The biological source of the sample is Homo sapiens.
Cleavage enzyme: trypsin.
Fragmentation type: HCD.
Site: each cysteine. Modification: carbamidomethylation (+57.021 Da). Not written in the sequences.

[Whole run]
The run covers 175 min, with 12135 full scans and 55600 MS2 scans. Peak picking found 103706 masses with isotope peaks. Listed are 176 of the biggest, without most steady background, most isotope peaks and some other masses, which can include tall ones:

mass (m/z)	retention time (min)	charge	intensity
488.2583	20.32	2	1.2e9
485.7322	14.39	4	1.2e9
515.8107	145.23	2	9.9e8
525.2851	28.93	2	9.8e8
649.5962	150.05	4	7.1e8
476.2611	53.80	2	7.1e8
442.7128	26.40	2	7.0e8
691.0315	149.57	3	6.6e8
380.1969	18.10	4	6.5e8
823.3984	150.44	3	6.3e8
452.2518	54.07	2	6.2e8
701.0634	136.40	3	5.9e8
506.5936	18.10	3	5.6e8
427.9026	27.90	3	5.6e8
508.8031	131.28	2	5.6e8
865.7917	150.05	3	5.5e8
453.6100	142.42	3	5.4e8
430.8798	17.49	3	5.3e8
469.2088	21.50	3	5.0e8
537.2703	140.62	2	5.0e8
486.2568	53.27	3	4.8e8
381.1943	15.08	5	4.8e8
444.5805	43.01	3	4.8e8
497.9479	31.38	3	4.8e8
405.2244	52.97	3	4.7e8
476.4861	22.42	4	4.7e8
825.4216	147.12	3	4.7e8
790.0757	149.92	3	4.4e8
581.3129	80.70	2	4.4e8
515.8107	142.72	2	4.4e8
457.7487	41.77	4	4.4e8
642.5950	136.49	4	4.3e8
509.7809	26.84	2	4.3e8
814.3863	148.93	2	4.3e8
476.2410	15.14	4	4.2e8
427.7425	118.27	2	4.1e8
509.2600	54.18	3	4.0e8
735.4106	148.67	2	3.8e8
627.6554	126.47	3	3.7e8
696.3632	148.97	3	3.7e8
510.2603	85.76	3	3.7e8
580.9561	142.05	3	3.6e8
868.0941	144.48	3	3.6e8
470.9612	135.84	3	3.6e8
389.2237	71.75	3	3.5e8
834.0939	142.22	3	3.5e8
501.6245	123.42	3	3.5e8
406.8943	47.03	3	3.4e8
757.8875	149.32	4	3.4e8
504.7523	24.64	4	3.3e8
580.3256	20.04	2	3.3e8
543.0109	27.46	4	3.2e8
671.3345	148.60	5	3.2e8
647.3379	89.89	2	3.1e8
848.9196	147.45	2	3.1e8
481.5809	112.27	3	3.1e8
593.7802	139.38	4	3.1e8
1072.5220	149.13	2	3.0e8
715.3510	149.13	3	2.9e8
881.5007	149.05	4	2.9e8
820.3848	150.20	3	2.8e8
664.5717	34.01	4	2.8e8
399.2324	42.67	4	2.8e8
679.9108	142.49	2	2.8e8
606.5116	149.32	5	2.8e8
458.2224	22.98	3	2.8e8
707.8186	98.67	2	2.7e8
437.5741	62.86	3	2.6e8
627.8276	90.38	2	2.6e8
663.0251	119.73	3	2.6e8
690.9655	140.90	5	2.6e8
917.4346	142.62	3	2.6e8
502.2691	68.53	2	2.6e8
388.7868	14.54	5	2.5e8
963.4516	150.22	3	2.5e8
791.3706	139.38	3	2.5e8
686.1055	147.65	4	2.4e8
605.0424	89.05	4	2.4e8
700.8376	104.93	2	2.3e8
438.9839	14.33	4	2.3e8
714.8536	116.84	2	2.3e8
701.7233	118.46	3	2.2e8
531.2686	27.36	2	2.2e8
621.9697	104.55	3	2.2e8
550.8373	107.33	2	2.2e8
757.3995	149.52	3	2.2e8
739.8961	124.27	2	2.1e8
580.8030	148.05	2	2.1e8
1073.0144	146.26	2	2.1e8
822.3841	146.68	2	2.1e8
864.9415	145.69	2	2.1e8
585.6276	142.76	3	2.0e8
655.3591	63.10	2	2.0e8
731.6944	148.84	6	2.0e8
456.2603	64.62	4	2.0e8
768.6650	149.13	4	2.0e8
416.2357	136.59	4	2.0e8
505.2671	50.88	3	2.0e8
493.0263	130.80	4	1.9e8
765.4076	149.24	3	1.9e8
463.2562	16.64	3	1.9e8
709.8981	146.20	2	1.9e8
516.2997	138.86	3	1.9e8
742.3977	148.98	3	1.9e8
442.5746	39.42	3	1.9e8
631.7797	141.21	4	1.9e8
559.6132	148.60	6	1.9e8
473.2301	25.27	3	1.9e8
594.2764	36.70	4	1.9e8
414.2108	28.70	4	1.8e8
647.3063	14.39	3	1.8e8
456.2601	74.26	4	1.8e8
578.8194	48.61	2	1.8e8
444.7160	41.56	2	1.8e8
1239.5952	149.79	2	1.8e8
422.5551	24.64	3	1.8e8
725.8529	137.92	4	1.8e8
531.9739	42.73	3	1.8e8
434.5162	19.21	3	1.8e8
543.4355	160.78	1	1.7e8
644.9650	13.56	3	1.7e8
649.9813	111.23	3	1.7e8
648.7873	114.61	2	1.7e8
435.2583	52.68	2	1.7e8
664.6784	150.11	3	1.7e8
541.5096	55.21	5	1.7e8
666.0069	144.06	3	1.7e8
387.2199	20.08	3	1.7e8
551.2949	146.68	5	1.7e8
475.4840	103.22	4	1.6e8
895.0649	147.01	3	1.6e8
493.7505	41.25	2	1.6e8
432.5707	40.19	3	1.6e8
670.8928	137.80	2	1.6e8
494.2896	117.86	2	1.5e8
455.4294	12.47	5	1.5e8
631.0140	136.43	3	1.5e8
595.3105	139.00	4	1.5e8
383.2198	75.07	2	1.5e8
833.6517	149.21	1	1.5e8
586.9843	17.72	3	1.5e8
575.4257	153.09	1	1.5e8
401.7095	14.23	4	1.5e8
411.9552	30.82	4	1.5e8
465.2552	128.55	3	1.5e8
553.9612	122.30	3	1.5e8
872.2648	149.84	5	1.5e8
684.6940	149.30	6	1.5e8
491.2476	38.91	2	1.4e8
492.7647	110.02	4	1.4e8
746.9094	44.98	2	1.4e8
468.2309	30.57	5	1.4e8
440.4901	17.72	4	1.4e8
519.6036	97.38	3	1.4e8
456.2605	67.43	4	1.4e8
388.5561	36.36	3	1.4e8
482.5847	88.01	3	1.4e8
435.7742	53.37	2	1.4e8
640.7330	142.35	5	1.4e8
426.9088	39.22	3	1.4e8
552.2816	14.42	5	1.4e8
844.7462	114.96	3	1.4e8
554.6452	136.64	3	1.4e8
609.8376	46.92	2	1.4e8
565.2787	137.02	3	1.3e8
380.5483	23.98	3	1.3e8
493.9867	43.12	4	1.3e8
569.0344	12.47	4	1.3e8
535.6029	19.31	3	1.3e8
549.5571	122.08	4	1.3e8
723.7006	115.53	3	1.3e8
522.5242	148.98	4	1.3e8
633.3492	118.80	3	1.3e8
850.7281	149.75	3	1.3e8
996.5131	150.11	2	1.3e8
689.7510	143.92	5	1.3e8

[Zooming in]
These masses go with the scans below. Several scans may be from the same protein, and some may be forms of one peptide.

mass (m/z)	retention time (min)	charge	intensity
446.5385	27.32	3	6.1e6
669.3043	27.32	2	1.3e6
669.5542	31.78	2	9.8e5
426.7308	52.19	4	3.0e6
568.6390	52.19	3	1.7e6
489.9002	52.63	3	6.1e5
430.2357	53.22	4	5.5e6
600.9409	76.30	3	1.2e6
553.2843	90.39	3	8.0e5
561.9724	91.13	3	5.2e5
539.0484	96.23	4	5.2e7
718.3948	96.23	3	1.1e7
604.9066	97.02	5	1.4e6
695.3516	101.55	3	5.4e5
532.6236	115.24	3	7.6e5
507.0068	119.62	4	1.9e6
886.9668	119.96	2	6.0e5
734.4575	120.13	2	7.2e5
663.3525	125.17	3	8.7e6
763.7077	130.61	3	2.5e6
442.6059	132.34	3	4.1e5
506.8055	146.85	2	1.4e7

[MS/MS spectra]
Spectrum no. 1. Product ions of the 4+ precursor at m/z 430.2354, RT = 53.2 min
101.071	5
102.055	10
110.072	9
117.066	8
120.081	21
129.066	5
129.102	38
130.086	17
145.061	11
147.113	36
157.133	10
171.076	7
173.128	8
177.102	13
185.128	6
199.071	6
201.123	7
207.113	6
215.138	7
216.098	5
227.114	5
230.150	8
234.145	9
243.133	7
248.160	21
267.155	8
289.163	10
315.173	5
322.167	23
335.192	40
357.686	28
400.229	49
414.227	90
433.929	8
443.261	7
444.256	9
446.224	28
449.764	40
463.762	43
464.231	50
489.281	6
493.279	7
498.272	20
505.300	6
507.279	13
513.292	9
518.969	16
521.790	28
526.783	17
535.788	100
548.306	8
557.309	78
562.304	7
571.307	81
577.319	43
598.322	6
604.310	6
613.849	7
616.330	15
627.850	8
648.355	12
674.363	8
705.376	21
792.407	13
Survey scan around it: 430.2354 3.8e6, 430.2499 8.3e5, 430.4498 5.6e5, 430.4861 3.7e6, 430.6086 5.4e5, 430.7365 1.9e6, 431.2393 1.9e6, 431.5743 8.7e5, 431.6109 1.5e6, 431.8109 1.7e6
Fragment assignments:
147.113  y1 +K
248.160  y2 +T
335.192  y3 +S
464.231  y4 +E
577.319  y5 +L
289.163  y5²⁺
648.355  y6 +A
705.376  y7 +G
792.407  y8 +S
322.167  b6²⁺
357.686  b7²⁺ +A
414.227  b8²⁺ +L
463.762  b9²⁺ +V
507.279  b10²⁺ +S
535.788  b11²⁺ +G
571.307  b12²⁺ +A
627.850  b13²⁺ +L
129.102  y1-H2O
130.086  y1-NH3
230.150  y2-H2O
446.224  y4-H2O
267.155  b3-H2O
498.272  b10-H2O²⁺
526.783  b11-H2O²⁺
562.304  b12-H2O²⁺
101.071  int(GA-CO)
117.066  int(GS-CO)
129.066  int(GA)
145.061  int(GS)
157.133  int(AL-CO)
185.128  int(AL)
215.138  int(LE-CO)
216.098  int(SGA)
243.133  int(LE)
102.055  imm(E)
Proposed peptide: GR[Methyl]GSRDALVSGALESTK - 40%; else GRGSR[Methyl]DALVSGALESTK - 40%
From: Breakpoint cluster region protein (BCR, P11274)

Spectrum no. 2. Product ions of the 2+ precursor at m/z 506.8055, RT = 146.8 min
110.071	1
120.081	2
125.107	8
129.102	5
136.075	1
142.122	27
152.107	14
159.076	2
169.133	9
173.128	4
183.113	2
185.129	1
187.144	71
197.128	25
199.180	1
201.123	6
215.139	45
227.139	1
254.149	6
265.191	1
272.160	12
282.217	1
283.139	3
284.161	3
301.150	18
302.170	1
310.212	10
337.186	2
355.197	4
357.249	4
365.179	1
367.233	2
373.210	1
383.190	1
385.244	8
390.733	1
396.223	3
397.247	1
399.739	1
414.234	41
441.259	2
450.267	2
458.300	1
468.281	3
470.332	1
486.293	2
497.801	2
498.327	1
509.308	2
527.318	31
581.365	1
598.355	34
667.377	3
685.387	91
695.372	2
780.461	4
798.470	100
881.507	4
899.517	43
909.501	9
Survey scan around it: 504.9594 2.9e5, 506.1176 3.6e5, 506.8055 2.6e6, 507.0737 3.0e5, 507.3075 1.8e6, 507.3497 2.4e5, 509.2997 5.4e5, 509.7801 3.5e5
Fragment assignments: no ion series assigned
Proposed peptide: no reliable match

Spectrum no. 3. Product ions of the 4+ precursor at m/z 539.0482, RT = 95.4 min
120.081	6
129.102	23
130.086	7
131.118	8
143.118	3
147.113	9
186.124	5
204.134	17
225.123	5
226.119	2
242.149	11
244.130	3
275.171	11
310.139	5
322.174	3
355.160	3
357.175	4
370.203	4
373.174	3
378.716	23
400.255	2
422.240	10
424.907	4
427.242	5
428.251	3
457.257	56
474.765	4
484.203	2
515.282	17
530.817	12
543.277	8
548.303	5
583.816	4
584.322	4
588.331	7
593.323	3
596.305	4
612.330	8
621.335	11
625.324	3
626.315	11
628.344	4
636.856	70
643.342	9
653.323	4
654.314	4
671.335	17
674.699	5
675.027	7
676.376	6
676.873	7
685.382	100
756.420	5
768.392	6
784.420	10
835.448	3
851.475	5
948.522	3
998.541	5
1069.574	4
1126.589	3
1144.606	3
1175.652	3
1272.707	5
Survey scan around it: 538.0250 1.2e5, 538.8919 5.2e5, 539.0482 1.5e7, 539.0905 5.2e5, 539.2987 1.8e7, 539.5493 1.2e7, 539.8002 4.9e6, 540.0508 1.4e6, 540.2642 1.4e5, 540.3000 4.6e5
Fragment assignments:
147.113  y1 +K
204.134  y2 +G
275.171  y3 +A
422.240  y4 +F
530.817  y9²⁺
1175.652  y10 +D
588.331  y10²⁺
1272.707  y11 +P
636.856  y11²⁺
424.907  y11³⁺
685.382  y12²⁺ +P
457.257  y12³⁺
242.149  b2 +IQ
357.175  b3 +D
671.335  b6 +KEG
784.420  b7 +I
129.102  y1-H2O
130.086  y1-NH3
186.124  y2-H2O
628.344  y11-NH3²⁺
676.376  y12-H2O²⁺
676.873  y12-NH3²⁺
225.123  b2-NH3
596.305  b5-H2O
653.323  b6-H2O
654.314  b6-NH3
643.342  a6
756.420  a7
244.130  int(DK)
310.139  int(PPD)
355.160  int(DKE-H2O)
373.174  int(DKE)
428.251  int(KEGI)
120.081  imm(F)
Proposed peptide: IQDKEGIPPDQQRLIFAGK - 99%
From: Polyubiquitin-C (UBC, P0CG48) (or a close relative)

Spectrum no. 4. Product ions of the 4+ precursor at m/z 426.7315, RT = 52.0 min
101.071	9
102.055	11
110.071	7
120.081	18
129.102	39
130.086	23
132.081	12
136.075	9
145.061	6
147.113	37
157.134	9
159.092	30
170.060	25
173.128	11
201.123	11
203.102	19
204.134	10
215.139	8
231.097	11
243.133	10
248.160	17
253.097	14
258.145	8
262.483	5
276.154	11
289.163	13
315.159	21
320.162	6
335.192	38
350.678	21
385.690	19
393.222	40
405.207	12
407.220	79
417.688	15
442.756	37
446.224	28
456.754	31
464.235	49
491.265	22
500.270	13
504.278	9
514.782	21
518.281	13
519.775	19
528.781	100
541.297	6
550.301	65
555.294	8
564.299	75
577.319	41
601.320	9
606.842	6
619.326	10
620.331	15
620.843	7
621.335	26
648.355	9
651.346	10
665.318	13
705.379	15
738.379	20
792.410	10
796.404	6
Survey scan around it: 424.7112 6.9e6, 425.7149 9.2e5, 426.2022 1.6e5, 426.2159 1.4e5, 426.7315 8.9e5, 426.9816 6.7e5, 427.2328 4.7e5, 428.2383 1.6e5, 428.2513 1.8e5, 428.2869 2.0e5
Fragment assignments:
147.113  y1 +K
248.160  y2 +T
335.192  y3 +S
464.235  y4 +E
577.319  y5 +L
289.163  y5²⁺
648.355  y6 +A
705.379  y7 +G
792.410  y8 +S
315.159  b6²⁺
350.678  b7²⁺ +A
407.220  b8²⁺ +L
456.754  b9²⁺ +V
500.270  b10²⁺ +S
528.781  b11²⁺ +G
564.299  b12²⁺ +A
620.843  b13²⁺ +L
129.102  y1-H2O
130.086  y1-NH3
446.224  y4-H2O
796.404  b8-NH3
491.265  b10-H2O²⁺
519.775  b11-H2O²⁺
555.294  b12-H2O²⁺
145.061  int(GS)
215.139  int(LE-CO)
243.133  int(LE)
102.055  imm(E)
Proposed peptide: GRGSRDALVSGALESTK - 99%
From: Breakpoint cluster region protein (BCR, P11274)

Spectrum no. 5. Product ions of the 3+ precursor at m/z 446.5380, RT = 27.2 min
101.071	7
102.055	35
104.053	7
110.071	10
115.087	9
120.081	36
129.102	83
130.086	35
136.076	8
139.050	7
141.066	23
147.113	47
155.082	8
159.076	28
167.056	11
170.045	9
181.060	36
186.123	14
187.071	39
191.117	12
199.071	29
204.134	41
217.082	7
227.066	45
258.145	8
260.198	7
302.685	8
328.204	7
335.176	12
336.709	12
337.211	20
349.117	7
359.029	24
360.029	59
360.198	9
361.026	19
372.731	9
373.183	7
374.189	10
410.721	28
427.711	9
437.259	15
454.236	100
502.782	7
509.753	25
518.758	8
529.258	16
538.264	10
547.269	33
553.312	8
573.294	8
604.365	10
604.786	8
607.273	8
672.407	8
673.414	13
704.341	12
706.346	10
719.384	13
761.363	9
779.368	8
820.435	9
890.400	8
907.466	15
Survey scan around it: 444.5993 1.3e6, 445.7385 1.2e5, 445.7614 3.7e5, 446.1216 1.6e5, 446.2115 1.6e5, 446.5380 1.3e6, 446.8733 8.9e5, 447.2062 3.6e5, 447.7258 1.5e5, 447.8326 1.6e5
Fragment assignments:
147.113  y1 +K
204.134  y2 +G
335.176  y3 +M
604.365  y5 +RL
302.685  y5²⁺
719.384  y6 +D
360.198  y6²⁺
820.435  y7 +T
410.721  y7²⁺
907.466  y8 +S
454.236  y8²⁺
518.758  y9²⁺ +E
547.269  y10²⁺ +G
604.786  y11²⁺ +D
129.102  y1-H2O
130.086  y1-NH3
186.123  y2-H2O
509.753  y9-H2O²⁺
538.264  y10-H2O²⁺
227.066  b2-H2O
102.055  a1
217.082  a2
159.076  int(GE-CO)
187.071  int(GE)
373.183  int(TDR)
104.053  imm(M)
Proposed peptide: EDGESTDRLMGK - 99%
From: Breakpoint cluster region protein (BCR, P11274)

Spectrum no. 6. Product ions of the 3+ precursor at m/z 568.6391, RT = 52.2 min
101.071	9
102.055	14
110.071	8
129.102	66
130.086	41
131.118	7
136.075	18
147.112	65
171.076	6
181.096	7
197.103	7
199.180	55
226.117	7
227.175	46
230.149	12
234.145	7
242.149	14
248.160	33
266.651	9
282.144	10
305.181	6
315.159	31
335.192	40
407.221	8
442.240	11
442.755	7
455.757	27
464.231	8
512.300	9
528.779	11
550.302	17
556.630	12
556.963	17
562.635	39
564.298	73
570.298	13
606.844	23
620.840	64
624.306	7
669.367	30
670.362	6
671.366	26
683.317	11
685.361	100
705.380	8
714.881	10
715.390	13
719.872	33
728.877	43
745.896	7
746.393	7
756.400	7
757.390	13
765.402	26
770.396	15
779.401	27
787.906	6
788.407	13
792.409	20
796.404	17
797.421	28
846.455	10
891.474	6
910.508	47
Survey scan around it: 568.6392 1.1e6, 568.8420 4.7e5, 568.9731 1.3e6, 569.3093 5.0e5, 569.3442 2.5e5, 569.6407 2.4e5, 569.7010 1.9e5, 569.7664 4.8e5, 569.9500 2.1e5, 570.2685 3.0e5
The same neutral mass as scan 4, at another charge and at about the same time. Recurring here: that scan's b12²⁺, b13²⁺, y1, y2, y3, y4, y7 and y8.
Fragment assignments:
147.112  y1 +K
248.160  y2 +T
335.192  y3 +S
464.231  y4 +E
705.380  y7 +GAL
792.409  y8 +S
891.474  y9 +V
745.896  y15²⁺
315.159  b6²⁺
407.221  b8²⁺ +AL
528.779  b11²⁺ +VSG
564.298  b12²⁺ +A
620.840  b13²⁺ +L
685.361  b14²⁺ +E
728.877  b15²⁺ +S
779.401  b16²⁺ +T
129.102  y1-H2O
130.086  y1-NH3
230.149  y2-H2O
197.103  b2-NH3
683.317  b7-NH3
796.404  b8-NH3
719.872  b15-H2O²⁺
770.396  b16-H2O²⁺
562.635  parent-H2O³⁺
242.149  int(GAL)
102.055  imm(E)
746.393  y15²⁺ 13C
Proposed peptide: GRGSRDALVSGALESTK - 99%
From: Breakpoint cluster region protein (BCR, P11274)

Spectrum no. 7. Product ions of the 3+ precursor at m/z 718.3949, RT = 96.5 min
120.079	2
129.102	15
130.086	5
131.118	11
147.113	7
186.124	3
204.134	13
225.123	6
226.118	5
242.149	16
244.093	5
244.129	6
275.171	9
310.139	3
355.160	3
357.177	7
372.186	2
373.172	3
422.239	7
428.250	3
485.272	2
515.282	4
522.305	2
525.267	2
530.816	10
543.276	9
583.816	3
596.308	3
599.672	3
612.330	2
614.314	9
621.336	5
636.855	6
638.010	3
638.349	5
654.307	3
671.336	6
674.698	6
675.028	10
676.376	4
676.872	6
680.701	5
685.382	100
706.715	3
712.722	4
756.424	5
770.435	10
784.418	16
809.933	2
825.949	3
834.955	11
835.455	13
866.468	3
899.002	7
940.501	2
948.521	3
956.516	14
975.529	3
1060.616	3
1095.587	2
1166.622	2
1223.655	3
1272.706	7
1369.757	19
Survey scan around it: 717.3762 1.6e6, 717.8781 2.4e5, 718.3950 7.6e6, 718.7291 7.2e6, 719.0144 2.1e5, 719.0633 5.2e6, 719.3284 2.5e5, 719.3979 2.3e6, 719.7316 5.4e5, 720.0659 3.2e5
Same neutral mass as scan 3, at another charge. The peaks in common include scan 3's y1, y2, y3, y4, y9²⁺, y11, y11²⁺ and y12²⁺.
Fragment assignments:
147.113  y1 +K
204.134  y2 +G
275.171  y3 +A
422.239  y4 +F
1060.616  y9
530.816  y9²⁺
1272.706  y11 +PD
636.855  y11²⁺
1369.757  y12 +P
685.382  y12²⁺
770.435  y14²⁺ +GI
834.955  y15²⁺ +E
899.002  y16²⁺ +K
599.672  y16³⁺
956.516  y17²⁺ +D
638.010  y17³⁺
680.701  y18³⁺ +Q
242.149  b2 +IQ
357.177  b3 +D
485.272  b4 +K
614.314  b5 +E
671.336  b6 +G
784.418  b7 +I
809.933  b14²⁺
866.468  b15²⁺ +I
975.529  b17²⁺ +FA
129.102  y1-H2O
130.086  y1-NH3
186.124  y2-H2O
522.305  y9-NH3²⁺
676.376  y12-H2O²⁺
676.872  y12-NH3²⁺
825.949  y15-H2O²⁺
225.123  b2-NH3
596.308  b5-H2O
654.307  b6-NH3
756.424  a7
712.722  parent-NH3³⁺
244.093  int(QD)
244.129  int(DK)
310.139  int(PPD)
355.160  int(DKE-H2O)
372.186  int(QDK)
373.172  int(DKE)
428.250  int(KEGI)
120.079  imm(F)
638.349  y17³⁺ 13C
835.455  y15²⁺ 13C
Proposed peptide: IQDKEGIPPDQQRLIFAGK - 99%
From: Polyubiquitin-C (UBC, P0CG48) (or a close relative)

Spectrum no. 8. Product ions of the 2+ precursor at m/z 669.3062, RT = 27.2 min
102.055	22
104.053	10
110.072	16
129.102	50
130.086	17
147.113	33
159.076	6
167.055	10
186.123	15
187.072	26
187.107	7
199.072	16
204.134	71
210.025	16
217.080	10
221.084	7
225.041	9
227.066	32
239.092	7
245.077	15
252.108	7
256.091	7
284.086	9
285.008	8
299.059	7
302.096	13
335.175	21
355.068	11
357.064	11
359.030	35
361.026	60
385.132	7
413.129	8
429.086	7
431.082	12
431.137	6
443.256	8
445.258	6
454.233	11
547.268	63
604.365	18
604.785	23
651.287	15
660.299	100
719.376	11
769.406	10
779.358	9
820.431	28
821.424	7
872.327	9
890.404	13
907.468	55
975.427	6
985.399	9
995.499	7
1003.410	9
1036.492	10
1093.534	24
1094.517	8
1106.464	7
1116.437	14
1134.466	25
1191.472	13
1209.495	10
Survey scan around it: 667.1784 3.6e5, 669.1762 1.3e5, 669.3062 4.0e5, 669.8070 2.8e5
Same neutral mass as scan 5, in a different charge state and at about the same time. The peaks in common include that scan's y3, y5, y6, y7, y8, y8²⁺, y10²⁺ and y11²⁺.
Fragment assignments:
147.113  y1 +K
204.134  y2 +G
335.175  y3 +M
604.365  y5 +RL
719.376  y6 +D
820.431  y7 +T
907.468  y8 +S
454.233  y8²⁺
1036.492  y9 +E
1093.534  y10 +G
547.268  y10²⁺
604.785  y11²⁺ +D
245.077  b2 +ED
302.096  b3 +G
431.137  b4 +E
1134.466  b10
1191.472  b11 +G
129.102  y1-H2O
130.086  y1-NH3
186.123  y2-H2O
187.107  y2-NH3
227.066  b2-H2O
284.086  b3-H2O
413.129  b4-H2O
872.327  b8-H2O
102.055  a1
217.080  a2
660.299  parent-H2O²⁺
159.076  int(GE-CO)
187.072  int(GE)
104.053  imm(M)
Proposed peptide: EDGESTDRLMGK - 99%
From: Breakpoint cluster region protein (BCR, P11274)

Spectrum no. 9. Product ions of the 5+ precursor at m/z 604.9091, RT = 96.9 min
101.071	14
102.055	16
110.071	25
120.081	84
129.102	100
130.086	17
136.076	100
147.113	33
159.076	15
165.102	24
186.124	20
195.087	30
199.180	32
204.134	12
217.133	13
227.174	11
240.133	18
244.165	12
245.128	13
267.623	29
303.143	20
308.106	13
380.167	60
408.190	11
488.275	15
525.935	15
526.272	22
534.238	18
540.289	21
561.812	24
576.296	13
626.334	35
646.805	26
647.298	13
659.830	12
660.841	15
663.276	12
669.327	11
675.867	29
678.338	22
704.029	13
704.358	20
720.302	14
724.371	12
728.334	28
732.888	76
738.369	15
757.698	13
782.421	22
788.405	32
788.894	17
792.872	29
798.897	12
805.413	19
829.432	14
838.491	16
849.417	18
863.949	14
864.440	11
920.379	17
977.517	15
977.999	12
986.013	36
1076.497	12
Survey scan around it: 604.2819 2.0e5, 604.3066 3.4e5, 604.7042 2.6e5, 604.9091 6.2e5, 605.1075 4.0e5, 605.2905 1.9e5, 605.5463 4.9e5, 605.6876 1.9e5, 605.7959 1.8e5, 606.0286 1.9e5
Fragment assignments:
147.113  y1 +K
838.491  y7
488.275  y8²⁺ +H
561.812  y9²⁺ +F
626.334  y10²⁺ +E
675.867  y11²⁺ +V
732.888  y12²⁺ +N
782.421  y13²⁺ +V
863.949  y14²⁺ +Y
986.013  y16²⁺ +PF
805.413  y20³⁺
195.087  b2 +GH
380.167  b4 +GQ
534.238  b6 +PG
267.623  b6²⁺
303.143  b7²⁺ +A
720.302  b8 +D
920.379  b10 +AE
646.805  b13²⁺ +KPF
728.334  b14²⁺ +Y
129.102  y1-H2O
130.086  y1-NH3
724.371  y12-NH3²⁺
217.133  int(PF-CO)
245.128  int(PF)
408.190  int(PFY)
101.071  imm(Q)
102.055  imm(E)
110.071  imm(H)
120.081  imm(F)
136.076  imm(Y)
Proposed peptide: GHGQPGADAEKPFYVNVEFHHERGLVK picked at isotope +2 - 99%
From: Breakpoint cluster region protein (BCR, P11274)

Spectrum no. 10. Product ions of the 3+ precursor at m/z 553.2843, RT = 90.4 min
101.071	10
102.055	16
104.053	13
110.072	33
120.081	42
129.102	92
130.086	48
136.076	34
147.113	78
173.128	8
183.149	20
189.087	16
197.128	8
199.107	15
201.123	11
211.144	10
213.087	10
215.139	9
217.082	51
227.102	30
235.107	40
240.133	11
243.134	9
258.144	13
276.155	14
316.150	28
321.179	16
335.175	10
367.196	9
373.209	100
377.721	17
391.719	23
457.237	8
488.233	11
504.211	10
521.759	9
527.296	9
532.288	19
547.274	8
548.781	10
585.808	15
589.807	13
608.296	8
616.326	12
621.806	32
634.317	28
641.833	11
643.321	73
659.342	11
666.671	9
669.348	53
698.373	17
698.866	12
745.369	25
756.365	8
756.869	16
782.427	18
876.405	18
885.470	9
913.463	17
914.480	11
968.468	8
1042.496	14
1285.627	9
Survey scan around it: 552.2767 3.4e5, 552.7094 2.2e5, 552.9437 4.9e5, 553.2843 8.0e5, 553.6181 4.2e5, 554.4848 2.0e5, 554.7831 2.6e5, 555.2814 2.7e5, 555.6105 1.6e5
Fragment assignments:
147.113  y1 +K
276.155  y2 +E
373.209  y3 +P
488.233  y4 +D
616.326  y5 +K
745.369  y6 +E
876.405  y7 +M
641.833  y10²⁺ +RHL
698.373  y11²⁺ +I
532.288  b4
669.348  b5 +H
335.175  b5²⁺
782.427  b6 +L
391.719  b6²⁺
913.463  b7 +M
457.237  b7²⁺
1042.496  b8 +E
521.759  b8²⁺
585.808  b9²⁺ +K
1285.627  b10 +D
643.321  b10²⁺
756.365  b12²⁺ +PE
129.102  y1-H2O
130.086  y1-NH3
258.144  y2-H2O
634.317  b10-H2O²⁺
235.107  a2
885.470  a7
547.274  parent-H2O³⁺
199.107  int(PE-CO)
213.087  int(DP)
227.102  int(PE)
504.211  int(MEKD)
102.055  imm(E)
104.053  imm(M)
110.072  imm(H)
120.081  imm(F)
Proposed peptide: DFIRHLMEKDPEK - 99%
From: Calcium/calmodulin-dependent protein kinase type 1 (CAMK1, Q14012)

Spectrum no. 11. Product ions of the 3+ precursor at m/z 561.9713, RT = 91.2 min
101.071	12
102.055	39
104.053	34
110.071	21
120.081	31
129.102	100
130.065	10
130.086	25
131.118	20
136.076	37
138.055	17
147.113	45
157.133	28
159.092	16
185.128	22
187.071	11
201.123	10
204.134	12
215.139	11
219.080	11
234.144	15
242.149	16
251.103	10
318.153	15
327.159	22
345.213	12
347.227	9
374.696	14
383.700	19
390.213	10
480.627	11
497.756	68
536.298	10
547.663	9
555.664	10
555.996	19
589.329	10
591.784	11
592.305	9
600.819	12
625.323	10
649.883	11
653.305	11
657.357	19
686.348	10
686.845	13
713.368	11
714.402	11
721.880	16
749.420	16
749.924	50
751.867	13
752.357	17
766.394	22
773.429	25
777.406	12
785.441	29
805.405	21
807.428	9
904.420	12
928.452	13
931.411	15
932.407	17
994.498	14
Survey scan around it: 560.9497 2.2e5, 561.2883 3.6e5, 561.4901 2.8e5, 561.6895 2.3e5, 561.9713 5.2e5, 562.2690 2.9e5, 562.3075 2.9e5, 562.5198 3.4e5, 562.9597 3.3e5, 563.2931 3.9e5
Fragment assignments:
147.113  y1 +K
773.429  y6
536.298  y9²⁺ +NAI
600.819  y10²⁺ +E
657.357  y11²⁺ +I
721.880  y12²⁺ +E
242.149  b2 +LQ
129.102  y1-H2O
130.086  y1-NH3
592.305  y10-NH3²⁺
713.368  y12-NH3²⁺
777.406  y13-NH3²⁺
101.071  imm(Q)
102.055  imm(E)
Proposed peptide: LQEIENAINENRIK - 90%
From: FERM domain-containing protein 4A (FRMD4A, Q9P2Q2)
Another precursor seems to contribute: RSHNASIIDMGEESENQLSK, charge 4, m/z 562.02; its peaks: y2 234.144, y3 347.227, y5 589.329, b6 653.305, b7 766.394, y7 805.405, b9 994.498

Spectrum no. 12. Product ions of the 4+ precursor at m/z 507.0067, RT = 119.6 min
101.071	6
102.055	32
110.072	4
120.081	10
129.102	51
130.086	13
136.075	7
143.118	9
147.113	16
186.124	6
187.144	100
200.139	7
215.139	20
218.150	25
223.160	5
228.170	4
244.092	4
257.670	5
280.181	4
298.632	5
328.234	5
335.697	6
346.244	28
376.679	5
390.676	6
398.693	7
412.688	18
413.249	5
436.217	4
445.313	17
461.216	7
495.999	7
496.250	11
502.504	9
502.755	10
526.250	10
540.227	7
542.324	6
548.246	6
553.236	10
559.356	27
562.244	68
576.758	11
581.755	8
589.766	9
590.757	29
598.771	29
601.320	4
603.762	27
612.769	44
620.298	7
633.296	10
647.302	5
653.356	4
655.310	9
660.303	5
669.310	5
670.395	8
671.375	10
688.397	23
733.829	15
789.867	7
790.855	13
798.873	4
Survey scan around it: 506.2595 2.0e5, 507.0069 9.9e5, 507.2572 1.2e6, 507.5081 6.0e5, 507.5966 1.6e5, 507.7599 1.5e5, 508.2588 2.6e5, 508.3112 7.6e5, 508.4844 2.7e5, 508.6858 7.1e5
Fragment assignments:
147.113  y1 +K
218.150  y2 +A
346.244  y3 +K
445.313  y4 +V
223.160  y4²⁺
559.356  y5 +N
280.181  y5²⁺
688.397  y6 +E
601.320  y11²⁺
798.873  y14²⁺ +E[Cation:Ca]VE
215.139  b2 +TI
129.102  y1-H2O
130.086  y1-NH3
200.139  y2-H2O
328.234  y3-H2O
542.324  y5-NH3
671.375  y6-NH3
335.697  y6-H2O²⁺
789.867  y14-H2O²⁺
187.144  a2
502.504  parent-H2O⁴⁺
502.755  parent-NH3⁴⁺
413.249  int(NVKA)
102.055  imm(E)
Proposed peptide: TITLEVEPSDTIENVKAK and a calcium ion in place of two protons (+37.947 Da), position not fixed by the fragments - 90%
From: Polyubiquitin-C (UBC, P0CG48) (or a close relative)

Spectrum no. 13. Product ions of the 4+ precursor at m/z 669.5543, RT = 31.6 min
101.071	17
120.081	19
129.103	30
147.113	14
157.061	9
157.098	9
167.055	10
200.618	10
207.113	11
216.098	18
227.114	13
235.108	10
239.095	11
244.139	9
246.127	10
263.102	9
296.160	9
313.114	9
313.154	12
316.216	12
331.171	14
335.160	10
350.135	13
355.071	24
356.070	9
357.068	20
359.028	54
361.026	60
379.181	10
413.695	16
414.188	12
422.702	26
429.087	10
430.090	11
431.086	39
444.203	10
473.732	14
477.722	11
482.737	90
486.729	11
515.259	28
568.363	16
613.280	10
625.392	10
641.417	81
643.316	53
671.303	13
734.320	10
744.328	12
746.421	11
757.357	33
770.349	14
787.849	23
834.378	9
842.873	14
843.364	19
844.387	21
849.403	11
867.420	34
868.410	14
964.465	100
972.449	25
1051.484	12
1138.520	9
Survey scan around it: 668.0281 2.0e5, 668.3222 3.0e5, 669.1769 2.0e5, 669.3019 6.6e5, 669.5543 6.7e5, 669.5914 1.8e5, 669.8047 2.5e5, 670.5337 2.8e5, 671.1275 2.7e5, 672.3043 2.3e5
Fragment assignments:
147.113  y1 +K
444.203  y3 +CH
335.160  y5²⁺ +PQ
770.349  y6 +T
867.420  y7 +P
964.465  y8 +P
482.737  y8²⁺
1051.484  y9 +S
1138.520  y10 +S
613.280  y11²⁺ +S
744.328  y13²⁺ +FD
787.849  y14²⁺ +S
244.139  b2 +SR
331.171  b3 +S
515.259  b5 +PS
643.316  b6 +Q
757.357  b7 +N
379.181  b7²⁺
844.387  b8 +S
422.702  b8²⁺
972.449  b9 +Q
486.729  b9²⁺
843.364  b23³⁺
129.103  y1-H2O
849.403  y7-H2O
473.732  y8-H2O²⁺
842.873  y15-H2O²⁺
227.114  b2-NH3
313.154  b6-H2O²⁺
413.695  b8-H2O²⁺
414.188  b8-NH3²⁺
477.722  b9-H2O²⁺
207.113  int(SF-CO)
216.098  int(SQ)
235.108  int(SF)
263.102  int(FD)
296.160  int(PPT)
350.135  int(SFD)
101.071  imm(Q)
120.081  imm(F)
Proposed peptide: SRSPSQNSQQSFDSSSPPTPQCHK picked at isotope +1 - 99%
From: Breakpoint cluster region protein (BCR, P11274)

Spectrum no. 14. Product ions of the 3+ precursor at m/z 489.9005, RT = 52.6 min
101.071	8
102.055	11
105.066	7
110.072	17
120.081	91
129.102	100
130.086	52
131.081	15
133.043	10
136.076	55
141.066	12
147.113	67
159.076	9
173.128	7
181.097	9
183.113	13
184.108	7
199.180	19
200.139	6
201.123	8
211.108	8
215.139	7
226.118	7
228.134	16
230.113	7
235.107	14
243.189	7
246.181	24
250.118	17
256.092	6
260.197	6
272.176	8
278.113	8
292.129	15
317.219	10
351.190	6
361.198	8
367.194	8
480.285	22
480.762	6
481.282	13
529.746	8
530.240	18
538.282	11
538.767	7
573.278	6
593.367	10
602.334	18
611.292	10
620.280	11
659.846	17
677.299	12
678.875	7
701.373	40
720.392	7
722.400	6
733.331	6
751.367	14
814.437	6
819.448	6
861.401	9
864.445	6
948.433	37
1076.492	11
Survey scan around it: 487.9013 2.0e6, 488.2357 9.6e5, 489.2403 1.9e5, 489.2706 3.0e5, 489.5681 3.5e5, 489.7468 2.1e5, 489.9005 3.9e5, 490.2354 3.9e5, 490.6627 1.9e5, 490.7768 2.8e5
Fragment assignments:
147.113  y1 +K
701.373  y5
351.190  y5²⁺
861.401  y6 +C
948.433  y7 +S
1076.492  y8 +Q
620.280  y9²⁺ +Y
677.299  y10²⁺ +N
228.134  b2 +IN
129.102  y1-H2O
130.086  y1-NH3
529.746  y8-H2O²⁺
530.240  y8-NH3²⁺
211.108  b2-NH3
200.139  a2
101.071  imm(Q)
133.043  imm(C(cam))
136.076  imm(Y)
Proposed peptide: INYQSCPDWRK picked at isotope +1 - 99%
From: ADP-ribosyl cyclase/cyclic ADP-ribose hydrolase 1 (CD38, P28907)

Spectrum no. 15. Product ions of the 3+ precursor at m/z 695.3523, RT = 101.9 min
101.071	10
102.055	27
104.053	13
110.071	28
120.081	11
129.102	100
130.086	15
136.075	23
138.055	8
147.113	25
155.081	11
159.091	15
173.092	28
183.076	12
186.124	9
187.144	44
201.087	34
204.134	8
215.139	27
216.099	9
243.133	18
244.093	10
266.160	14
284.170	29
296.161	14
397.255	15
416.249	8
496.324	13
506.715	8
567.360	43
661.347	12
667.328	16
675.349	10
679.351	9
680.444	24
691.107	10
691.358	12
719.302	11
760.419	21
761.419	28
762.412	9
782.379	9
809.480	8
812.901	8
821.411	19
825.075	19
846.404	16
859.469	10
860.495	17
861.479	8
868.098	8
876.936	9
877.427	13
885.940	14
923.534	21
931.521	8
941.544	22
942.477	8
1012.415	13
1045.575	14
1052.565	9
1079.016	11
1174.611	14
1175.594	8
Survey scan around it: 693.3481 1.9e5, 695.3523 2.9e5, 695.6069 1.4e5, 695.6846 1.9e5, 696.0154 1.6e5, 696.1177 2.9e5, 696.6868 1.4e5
Fragment assignments:
147.113  y1 +K
284.170  y2 +H
397.255  y3 +L
496.324  y4 +V
567.360  y5 +A
680.444  y6 +I
809.480  y7 +E
923.534  y8 +N
1052.565  y9 +E
821.411  y15²⁺
885.940  y16²⁺ +E
942.477  y17²⁺ +L
201.087  b2 +EA
129.102  y1-H2O
130.086  y1-NH3
266.160  y2-H2O
812.901  y15-NH3²⁺
876.936  y16-H2O²⁺
877.427  y16-NH3²⁺
183.076  b2-H2O
296.161  b3-H2O
102.055  a1
173.092  a2
104.053  imm(M)
110.071  imm(H)
Proposed peptide: EALEGKEGSMENEIAVLHK - 99%
From: Calcium/calmodulin-dependent protein kinase type 1 (CAMK1, Q14012)

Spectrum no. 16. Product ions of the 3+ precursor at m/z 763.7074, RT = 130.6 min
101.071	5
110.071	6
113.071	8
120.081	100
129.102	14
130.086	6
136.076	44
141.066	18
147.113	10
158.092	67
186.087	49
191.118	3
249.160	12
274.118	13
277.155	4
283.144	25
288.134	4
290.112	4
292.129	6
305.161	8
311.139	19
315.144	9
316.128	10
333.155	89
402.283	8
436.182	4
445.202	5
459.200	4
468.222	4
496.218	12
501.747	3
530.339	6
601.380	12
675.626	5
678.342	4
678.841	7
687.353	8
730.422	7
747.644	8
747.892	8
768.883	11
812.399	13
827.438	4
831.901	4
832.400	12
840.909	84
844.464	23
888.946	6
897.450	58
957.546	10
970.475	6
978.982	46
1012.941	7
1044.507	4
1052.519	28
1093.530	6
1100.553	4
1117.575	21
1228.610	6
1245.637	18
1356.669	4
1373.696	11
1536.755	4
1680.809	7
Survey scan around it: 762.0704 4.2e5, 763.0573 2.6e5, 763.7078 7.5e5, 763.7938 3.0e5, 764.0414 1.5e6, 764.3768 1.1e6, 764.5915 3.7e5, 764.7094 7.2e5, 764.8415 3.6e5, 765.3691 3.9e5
Fragment assignments:
147.113  y1 +K
402.283  y3 +RV
530.339  y4 +Q
601.380  y5 +A
730.422  y6 +E
844.464  y7 +N
957.546  y8 +I
1117.575  y9 +C
1245.637  y10 +Q
1373.696  y11 +Q
687.353  y11²⁺
1536.755  y12 +Y
768.883  y12²⁺
812.399  y13²⁺ +S
1680.809  y14 +G
840.909  y14²⁺
897.450  y15²⁺ +I
978.982  y16²⁺ +Y
1052.519  y17²⁺ +F
186.087  b2 +NA
333.155  b3 +F
496.218  b4 +Y
129.102  y1-H2O
130.086  y1-NH3
827.438  y7-NH3
1100.553  y9-NH3
1228.610  y10-NH3
1356.669  y11-NH3
678.342  y11-H2O²⁺
678.841  y11-NH3²⁺
831.901  y14-H2O²⁺
832.400  y14-NH3²⁺
888.946  y15-NH3²⁺
970.475  y16-NH3²⁺
315.144  b3-H2O
316.128  b3-NH3
158.092  a2
305.161  a3
468.222  a4
249.160  int(YI-CO)
277.155  int(YI)
283.144  int(FY-CO)
292.129  int(YQ)
311.139  int(FY)
436.182  int(GSYQ)
101.071  imm(Q)
120.081  imm(F)
136.076  imm(Y)
Proposed peptide: NAFYIGSYQQCINEAQRVK - 99%
From: Coatomer subunit epsilon (COPE, O14579)

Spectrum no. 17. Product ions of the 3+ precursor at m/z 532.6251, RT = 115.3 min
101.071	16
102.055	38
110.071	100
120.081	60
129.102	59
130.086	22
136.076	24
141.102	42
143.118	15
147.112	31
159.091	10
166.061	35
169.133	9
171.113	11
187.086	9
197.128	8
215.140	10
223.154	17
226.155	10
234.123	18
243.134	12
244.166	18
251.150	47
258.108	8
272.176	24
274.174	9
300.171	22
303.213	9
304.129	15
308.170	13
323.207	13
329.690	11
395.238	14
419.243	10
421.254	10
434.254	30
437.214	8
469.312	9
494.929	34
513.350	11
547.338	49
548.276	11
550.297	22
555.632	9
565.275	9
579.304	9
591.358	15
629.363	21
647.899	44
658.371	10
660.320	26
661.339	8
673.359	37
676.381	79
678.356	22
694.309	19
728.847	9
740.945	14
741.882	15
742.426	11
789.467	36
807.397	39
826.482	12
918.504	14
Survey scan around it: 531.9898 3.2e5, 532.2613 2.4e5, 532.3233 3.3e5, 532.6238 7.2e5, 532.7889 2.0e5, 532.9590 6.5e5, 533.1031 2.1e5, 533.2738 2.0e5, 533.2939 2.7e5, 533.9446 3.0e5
Fragment assignments:
147.112  y1 +K
303.213  y2 +R
434.254  y3 +M
547.338  y4 +L
274.174  y4²⁺
676.381  y5 +E
789.467  y6 +L
395.238  y6²⁺
918.504  y7 +E
673.359  y11²⁺
741.882  y12²⁺ +H
494.929  y12³⁺
251.150  b2 +IH
308.170  b3 +G
421.254  b4 +L
550.297  b5 +E
678.356  b6 +Q
807.397  b7 +E
129.102  y1-H2O
130.086  y1-NH3
658.371  y5-H2O
329.690  y5-H2O²⁺
579.304  y9-H2O²⁺
223.154  a2
143.118  int(GL-CO)
171.113  int(GL)
215.140  int(LE-CO)
243.134  int(LE)
258.108  int(EQ)
437.214  int(HGLE)
101.071  imm(Q)
102.055  imm(E)
110.071  imm(H)
Proposed peptide: IHGLEQELELMRK - 99%
From: 5-azacytidine-induced protein 2 (AZI2, Q9H6S1)

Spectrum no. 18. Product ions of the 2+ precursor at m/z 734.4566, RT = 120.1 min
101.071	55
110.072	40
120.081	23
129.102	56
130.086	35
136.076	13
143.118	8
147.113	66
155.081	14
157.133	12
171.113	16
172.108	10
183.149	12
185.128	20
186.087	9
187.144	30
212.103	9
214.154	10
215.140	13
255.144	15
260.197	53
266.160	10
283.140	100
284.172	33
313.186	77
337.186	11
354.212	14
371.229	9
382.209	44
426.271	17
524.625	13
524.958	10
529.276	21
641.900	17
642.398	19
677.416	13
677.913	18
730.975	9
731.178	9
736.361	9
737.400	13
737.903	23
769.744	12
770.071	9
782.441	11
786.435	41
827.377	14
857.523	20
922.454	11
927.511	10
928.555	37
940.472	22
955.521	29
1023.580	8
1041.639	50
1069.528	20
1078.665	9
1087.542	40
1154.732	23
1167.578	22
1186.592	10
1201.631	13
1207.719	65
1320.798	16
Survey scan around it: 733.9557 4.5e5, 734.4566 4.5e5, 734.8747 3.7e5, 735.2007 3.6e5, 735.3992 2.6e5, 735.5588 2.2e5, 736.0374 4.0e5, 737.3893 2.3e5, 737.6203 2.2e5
Fragment assignments:
147.113  y1 +K
260.197  y2 +I
857.523  y7
928.555  y8 +A
1041.639  y9 +L
1154.732  y10 +I
641.900  y11²⁺ +Q
677.416  y12²⁺ +A
185.128  b2 +LA
313.186  b3 +Q
426.271  b4 +I
1078.665  b10
1207.719  b11 +E
1320.798  b12 +I
129.102  y1-H2O
130.086  y1-NH3
371.229  y3-H2O
157.133  a2
101.071  imm(Q)
642.398  y11²⁺ 13C
677.913  y12²⁺ 13C
Proposed peptide: LAQILAARQLEIK picked at isotope +1 - 99%
From: Deubiquitinase OTUD6B (OTUD6B, Q8N6M0)

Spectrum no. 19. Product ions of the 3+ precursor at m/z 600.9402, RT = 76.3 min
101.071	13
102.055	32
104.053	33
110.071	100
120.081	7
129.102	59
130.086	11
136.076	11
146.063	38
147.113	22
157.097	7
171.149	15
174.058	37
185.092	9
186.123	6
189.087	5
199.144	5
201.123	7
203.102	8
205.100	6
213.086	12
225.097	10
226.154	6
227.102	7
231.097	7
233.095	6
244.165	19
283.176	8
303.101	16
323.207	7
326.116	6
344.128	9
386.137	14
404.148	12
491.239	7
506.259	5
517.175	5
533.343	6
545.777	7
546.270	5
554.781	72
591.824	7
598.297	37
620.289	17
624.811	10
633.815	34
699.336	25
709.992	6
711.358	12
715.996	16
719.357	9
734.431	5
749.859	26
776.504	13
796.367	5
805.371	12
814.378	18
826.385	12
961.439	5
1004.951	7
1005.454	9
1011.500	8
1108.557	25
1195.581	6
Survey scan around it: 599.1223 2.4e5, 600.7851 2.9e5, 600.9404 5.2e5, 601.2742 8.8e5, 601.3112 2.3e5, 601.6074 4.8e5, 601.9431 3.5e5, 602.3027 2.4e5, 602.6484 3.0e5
Fragment assignments:
147.113  y1 +K
711.358  y5
826.385  y6 +D
1011.500  y8 +GK
506.259  y8²⁺
1108.557  y9 +P
554.781  y9²⁺
1195.581  y10 +S
598.297  y10²⁺
633.815  y11²⁺ +A
699.336  y12²⁺ +M
749.859  y13²⁺ +T
814.378  y14²⁺ +E
174.058  b1 +[Acetyl]-M
303.101  b2 +E
404.148  b3 +T
129.102  y1-H2O
130.086  y1-NH3
545.777  y9-H2O²⁺
546.270  y9-NH3²⁺
624.811  y11-H2O²⁺
805.371  y14-H2O²⁺
386.137  b3-H2O
517.175  b4-H2O
146.063  a1
157.097  int(SP-CO)
185.092  int(SP)
186.123  int(GK)
203.102  int(ET-CO)
205.100  int(TM-CO)
213.086  int(ET-H2O)
231.097  int(ET)
233.095  int(TM)
283.176  int(PGK)
102.055  imm(E)
104.053  imm(M)
136.076  imm(Y)
Proposed peptide: [Acetyl]-METMASPGKDNYRMK - 99%
From: Importin subunit alpha-7 (KPNA6, O60684)

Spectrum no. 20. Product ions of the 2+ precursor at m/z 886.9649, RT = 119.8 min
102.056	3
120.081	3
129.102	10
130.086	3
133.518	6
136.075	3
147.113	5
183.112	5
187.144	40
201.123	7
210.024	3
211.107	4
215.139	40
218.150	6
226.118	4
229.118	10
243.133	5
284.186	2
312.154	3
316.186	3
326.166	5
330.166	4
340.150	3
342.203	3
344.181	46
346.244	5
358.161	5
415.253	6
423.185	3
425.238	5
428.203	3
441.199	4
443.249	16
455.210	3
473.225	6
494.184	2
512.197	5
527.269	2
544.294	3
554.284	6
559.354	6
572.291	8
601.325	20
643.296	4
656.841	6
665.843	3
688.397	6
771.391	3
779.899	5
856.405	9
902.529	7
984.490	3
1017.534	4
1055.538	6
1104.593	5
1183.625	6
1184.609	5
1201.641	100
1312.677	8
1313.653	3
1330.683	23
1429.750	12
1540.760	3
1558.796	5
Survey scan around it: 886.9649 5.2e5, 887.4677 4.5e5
Relative to scan 12, the neutral mass is about 252.08 Da lighter. Shared peaks include scan 12's b2, y1, y2, y3, y5, y6 and y11²⁺.
Fragment assignments:
147.113  y1 +K
218.150  y2 +A
346.244  y3 +K
559.354  y5 +NV
688.397  y6 +E
902.529  y8 +TI
1104.593  y10 +SD
1201.641  y11 +P
601.325  y11²⁺
1330.683  y12 +E
665.843  y12²⁺
1429.750  y13 +V
1558.796  y14 +E
779.899  y14²⁺
215.139  b2 +TL
344.181  b3 +E
443.249  b4 +V
572.291  b5 +E
129.102  y1-H2O
130.086  y1-NH3
201.123  y2-NH3
1183.625  y11-H2O
1184.609  y11-NH3
1312.677  y12-H2O
1313.653  y12-NH3
656.841  y12-H2O²⁺
771.391  y14-NH3²⁺
425.238  b4-H2O
554.284  b5-H2O
187.144  a2
316.186  a3
415.253  a4
544.294  a5
211.107  int(EV-H2O)
229.118  int(EV)
243.133  int(LE)
312.154  int(DTI-H2O)
330.166  int(DTI)
340.150  int(EVE-H2O)
342.203  int(LEV)
358.161  int(EVE)
455.210  int(EVEP)
643.296  int(PSDTIE)
102.056  imm(E)
Proposed peptide: TLEVEPSDTIENVKAK - 99%
From: Polyubiquitin-C (UBC, P0CG48) (or a close relative)

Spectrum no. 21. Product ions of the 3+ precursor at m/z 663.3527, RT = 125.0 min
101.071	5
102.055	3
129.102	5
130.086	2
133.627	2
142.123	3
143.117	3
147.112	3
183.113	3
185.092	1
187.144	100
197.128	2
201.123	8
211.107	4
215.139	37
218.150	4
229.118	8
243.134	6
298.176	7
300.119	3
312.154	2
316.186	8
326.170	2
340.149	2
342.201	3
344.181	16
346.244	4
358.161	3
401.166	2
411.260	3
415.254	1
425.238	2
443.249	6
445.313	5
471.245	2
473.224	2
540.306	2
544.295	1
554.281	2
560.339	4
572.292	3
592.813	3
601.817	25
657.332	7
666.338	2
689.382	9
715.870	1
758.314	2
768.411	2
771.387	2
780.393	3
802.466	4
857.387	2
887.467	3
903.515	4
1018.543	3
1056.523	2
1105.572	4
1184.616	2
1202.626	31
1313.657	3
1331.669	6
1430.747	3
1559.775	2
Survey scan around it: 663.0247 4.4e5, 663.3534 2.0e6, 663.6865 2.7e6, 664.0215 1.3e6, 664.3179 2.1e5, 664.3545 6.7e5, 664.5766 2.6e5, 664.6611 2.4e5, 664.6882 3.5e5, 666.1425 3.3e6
Compared with scan 12, this peptide measures about 36.96 Da lighter. The peaks in common include that scan's b2, y1, y2, y3 and y4. Moved by the same mass, divided by the ion's charge: scan 12's y14²⁺ to 780.393.
Fragment assignments:
147.112  y1 +K
218.150  y2 +A
346.244  y3 +K
445.313  y4 +V
560.339  y5 +N[Deamidated]
689.382  y6 +E
802.466  y7 +I
903.515  y8 +T
1018.543  y9 +D
1105.572  y10 +S
1202.626  y11 +P
601.817  y11²⁺
1331.669  y12 +E
666.338  y12²⁺
1430.747  y13 +V
715.870  y13²⁺
1559.775  y14 +E
780.393  y14²⁺
215.139  b2 +TI
316.186  b3 +T
129.102  y1-H2O
130.086  y1-NH3
201.123  y2-NH3
1184.616  y11-H2O
592.813  y11-H2O²⁺
1313.657  y12-H2O
657.332  y12-H2O²⁺
771.387  y14-H2O²⁺
197.128  b2-H2O
298.176  b3-H2O
411.260  b4-H2O
540.306  b5-H2O
768.411  b7-H2O
187.144  a2
185.092  int(PS)
211.107  int(EV-H2O)
229.118  int(EV)
243.134  int(LE)
300.119  int(PSD)
326.170  int(VEP)
340.149  int(EVE-H2O)
342.201  int(LEV)
344.181  int(TLE)
358.161  int(EVE)
401.166  int(PSDT)
443.249  int(TLEV)
471.245  int(LEVE)
102.055  imm(E)
Proposed peptide: TITLEVEPSDTIEN[Deamidated]VKAK - 99%
From: Polyubiquitin-C (UBC, P0CG48) (or a close relative)

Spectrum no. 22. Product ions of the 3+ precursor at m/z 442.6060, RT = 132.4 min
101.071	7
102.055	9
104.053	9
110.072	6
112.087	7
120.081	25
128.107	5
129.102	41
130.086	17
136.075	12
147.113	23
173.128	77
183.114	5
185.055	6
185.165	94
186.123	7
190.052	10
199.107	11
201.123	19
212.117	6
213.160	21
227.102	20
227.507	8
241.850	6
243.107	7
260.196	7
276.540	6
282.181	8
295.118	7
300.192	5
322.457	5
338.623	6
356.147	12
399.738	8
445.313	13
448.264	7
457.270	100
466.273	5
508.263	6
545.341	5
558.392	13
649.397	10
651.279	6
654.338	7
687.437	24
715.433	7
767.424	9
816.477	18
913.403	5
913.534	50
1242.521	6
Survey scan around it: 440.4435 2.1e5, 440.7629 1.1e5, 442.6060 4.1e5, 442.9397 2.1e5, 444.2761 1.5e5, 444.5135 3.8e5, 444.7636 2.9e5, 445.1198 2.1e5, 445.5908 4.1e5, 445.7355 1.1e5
Fragment assignments:
147.113  y1 +K
260.196  y2 +L
445.313  y4 +GK
558.392  y5 +I
687.437  y6 +E
816.477  y7 +E
913.534  y8 +P
457.270  y8²⁺
213.160  b2 +LV
300.192  b3 +S
129.102  y1-H2O
130.086  y1-NH3
399.738  y7-H2O²⁺
448.264  y8-H2O²⁺
282.181  b3-H2O
185.165  a2
173.128  int(SI-CO)
183.114  int(SI-H2O)
186.123  int(GK)
199.107  int(PE-CO)
201.123  int(SI)
227.102  int(PE)
356.147  int(PEE)
102.055  imm(E)
Proposed peptide: LVSIPEEIGKLK - 99%
From: Leucine-rich repeat and calponin homology domain-containing protein 2 (LRCH2, Q5VUJ6)

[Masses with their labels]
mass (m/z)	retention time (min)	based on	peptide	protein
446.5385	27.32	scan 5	EDGESTDRLMGK	BCR
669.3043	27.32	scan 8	EDGESTDRLMGK	BCR
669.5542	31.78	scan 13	SRSPSQNSQQSFDSSSPPTPQCHK picked at isotope +1	BCR
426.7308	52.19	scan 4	GRGSRDALVSGALESTK	BCR
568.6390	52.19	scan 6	GRGSRDALVSGALESTK	BCR
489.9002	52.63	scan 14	INYQSCPDWRK picked at isotope +1	CD38
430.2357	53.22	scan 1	GR[Methyl]GSRDALVSGALESTK (site uncertain)	BCR
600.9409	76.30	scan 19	[Acetyl]-METMASPGKDNYRMK	KPNA6
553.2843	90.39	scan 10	DFIRHLMEKDPEK	CAMK1
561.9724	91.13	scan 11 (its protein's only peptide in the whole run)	LQEIENAINENRIK	FRMD4A (rests on one peptide)
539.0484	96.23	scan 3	IQDKEGIPPDQQRLIFAGK	UBC (or a close relative)
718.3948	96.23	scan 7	IQDKEGIPPDQQRLIFAGK	UBC (or a close relative)
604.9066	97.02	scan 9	GHGQPGADAEKPFYVNVEFHHERGLVK picked at isotope +2	BCR
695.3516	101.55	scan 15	EALEGKEGSMENEIAVLHK	CAMK1
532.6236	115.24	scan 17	IHGLEQELELMRK	AZI2
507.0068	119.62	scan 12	TITLEVEPSDTIENVKAK with a calcium ion in place of two protons (+37.947 Da) (unlocalised)	UBC (or a close relative)
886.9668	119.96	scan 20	TLEVEPSDTIENVKAK	UBC (or a close relative)
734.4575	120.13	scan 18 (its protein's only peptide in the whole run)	LAQILAARQLEIK picked at isotope +1	OTUD6B (rests on one peptide)
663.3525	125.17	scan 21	TITLEVEPSDTIEN[Deamidated]VKAK	UBC (or a close relative)
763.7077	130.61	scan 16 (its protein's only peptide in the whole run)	NAFYIGSYQQCINEAQRVK	COPE (rests on one peptide)
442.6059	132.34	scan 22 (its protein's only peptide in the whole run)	LVSIPEEIGKLK	LRCH2 (rests on one peptide)
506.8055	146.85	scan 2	unknown	-

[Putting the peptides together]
- Scans 1, 4, 5, 6, 8, 9 and 13: 4 peptides of Breakpoint cluster region protein (BCR, P11274). These scans cover residues 164-190, 367-390, 470-486 and 989-1000 of its 1271 residues.
- Scans 3, 7, 12, 20 and 21: 3 peptides of Polyubiquitin-C (UBC, P0CG48). These scans cover residues 12-48 of its 685 residues. Each could also come from a close relative.
- Scans 10 and 15: 2 peptides of Calcium/calmodulin-dependent protein kinase type 1 (CAMK1, Q14012). These scans cover residues 54-72 and 251-263 of its 370 residues.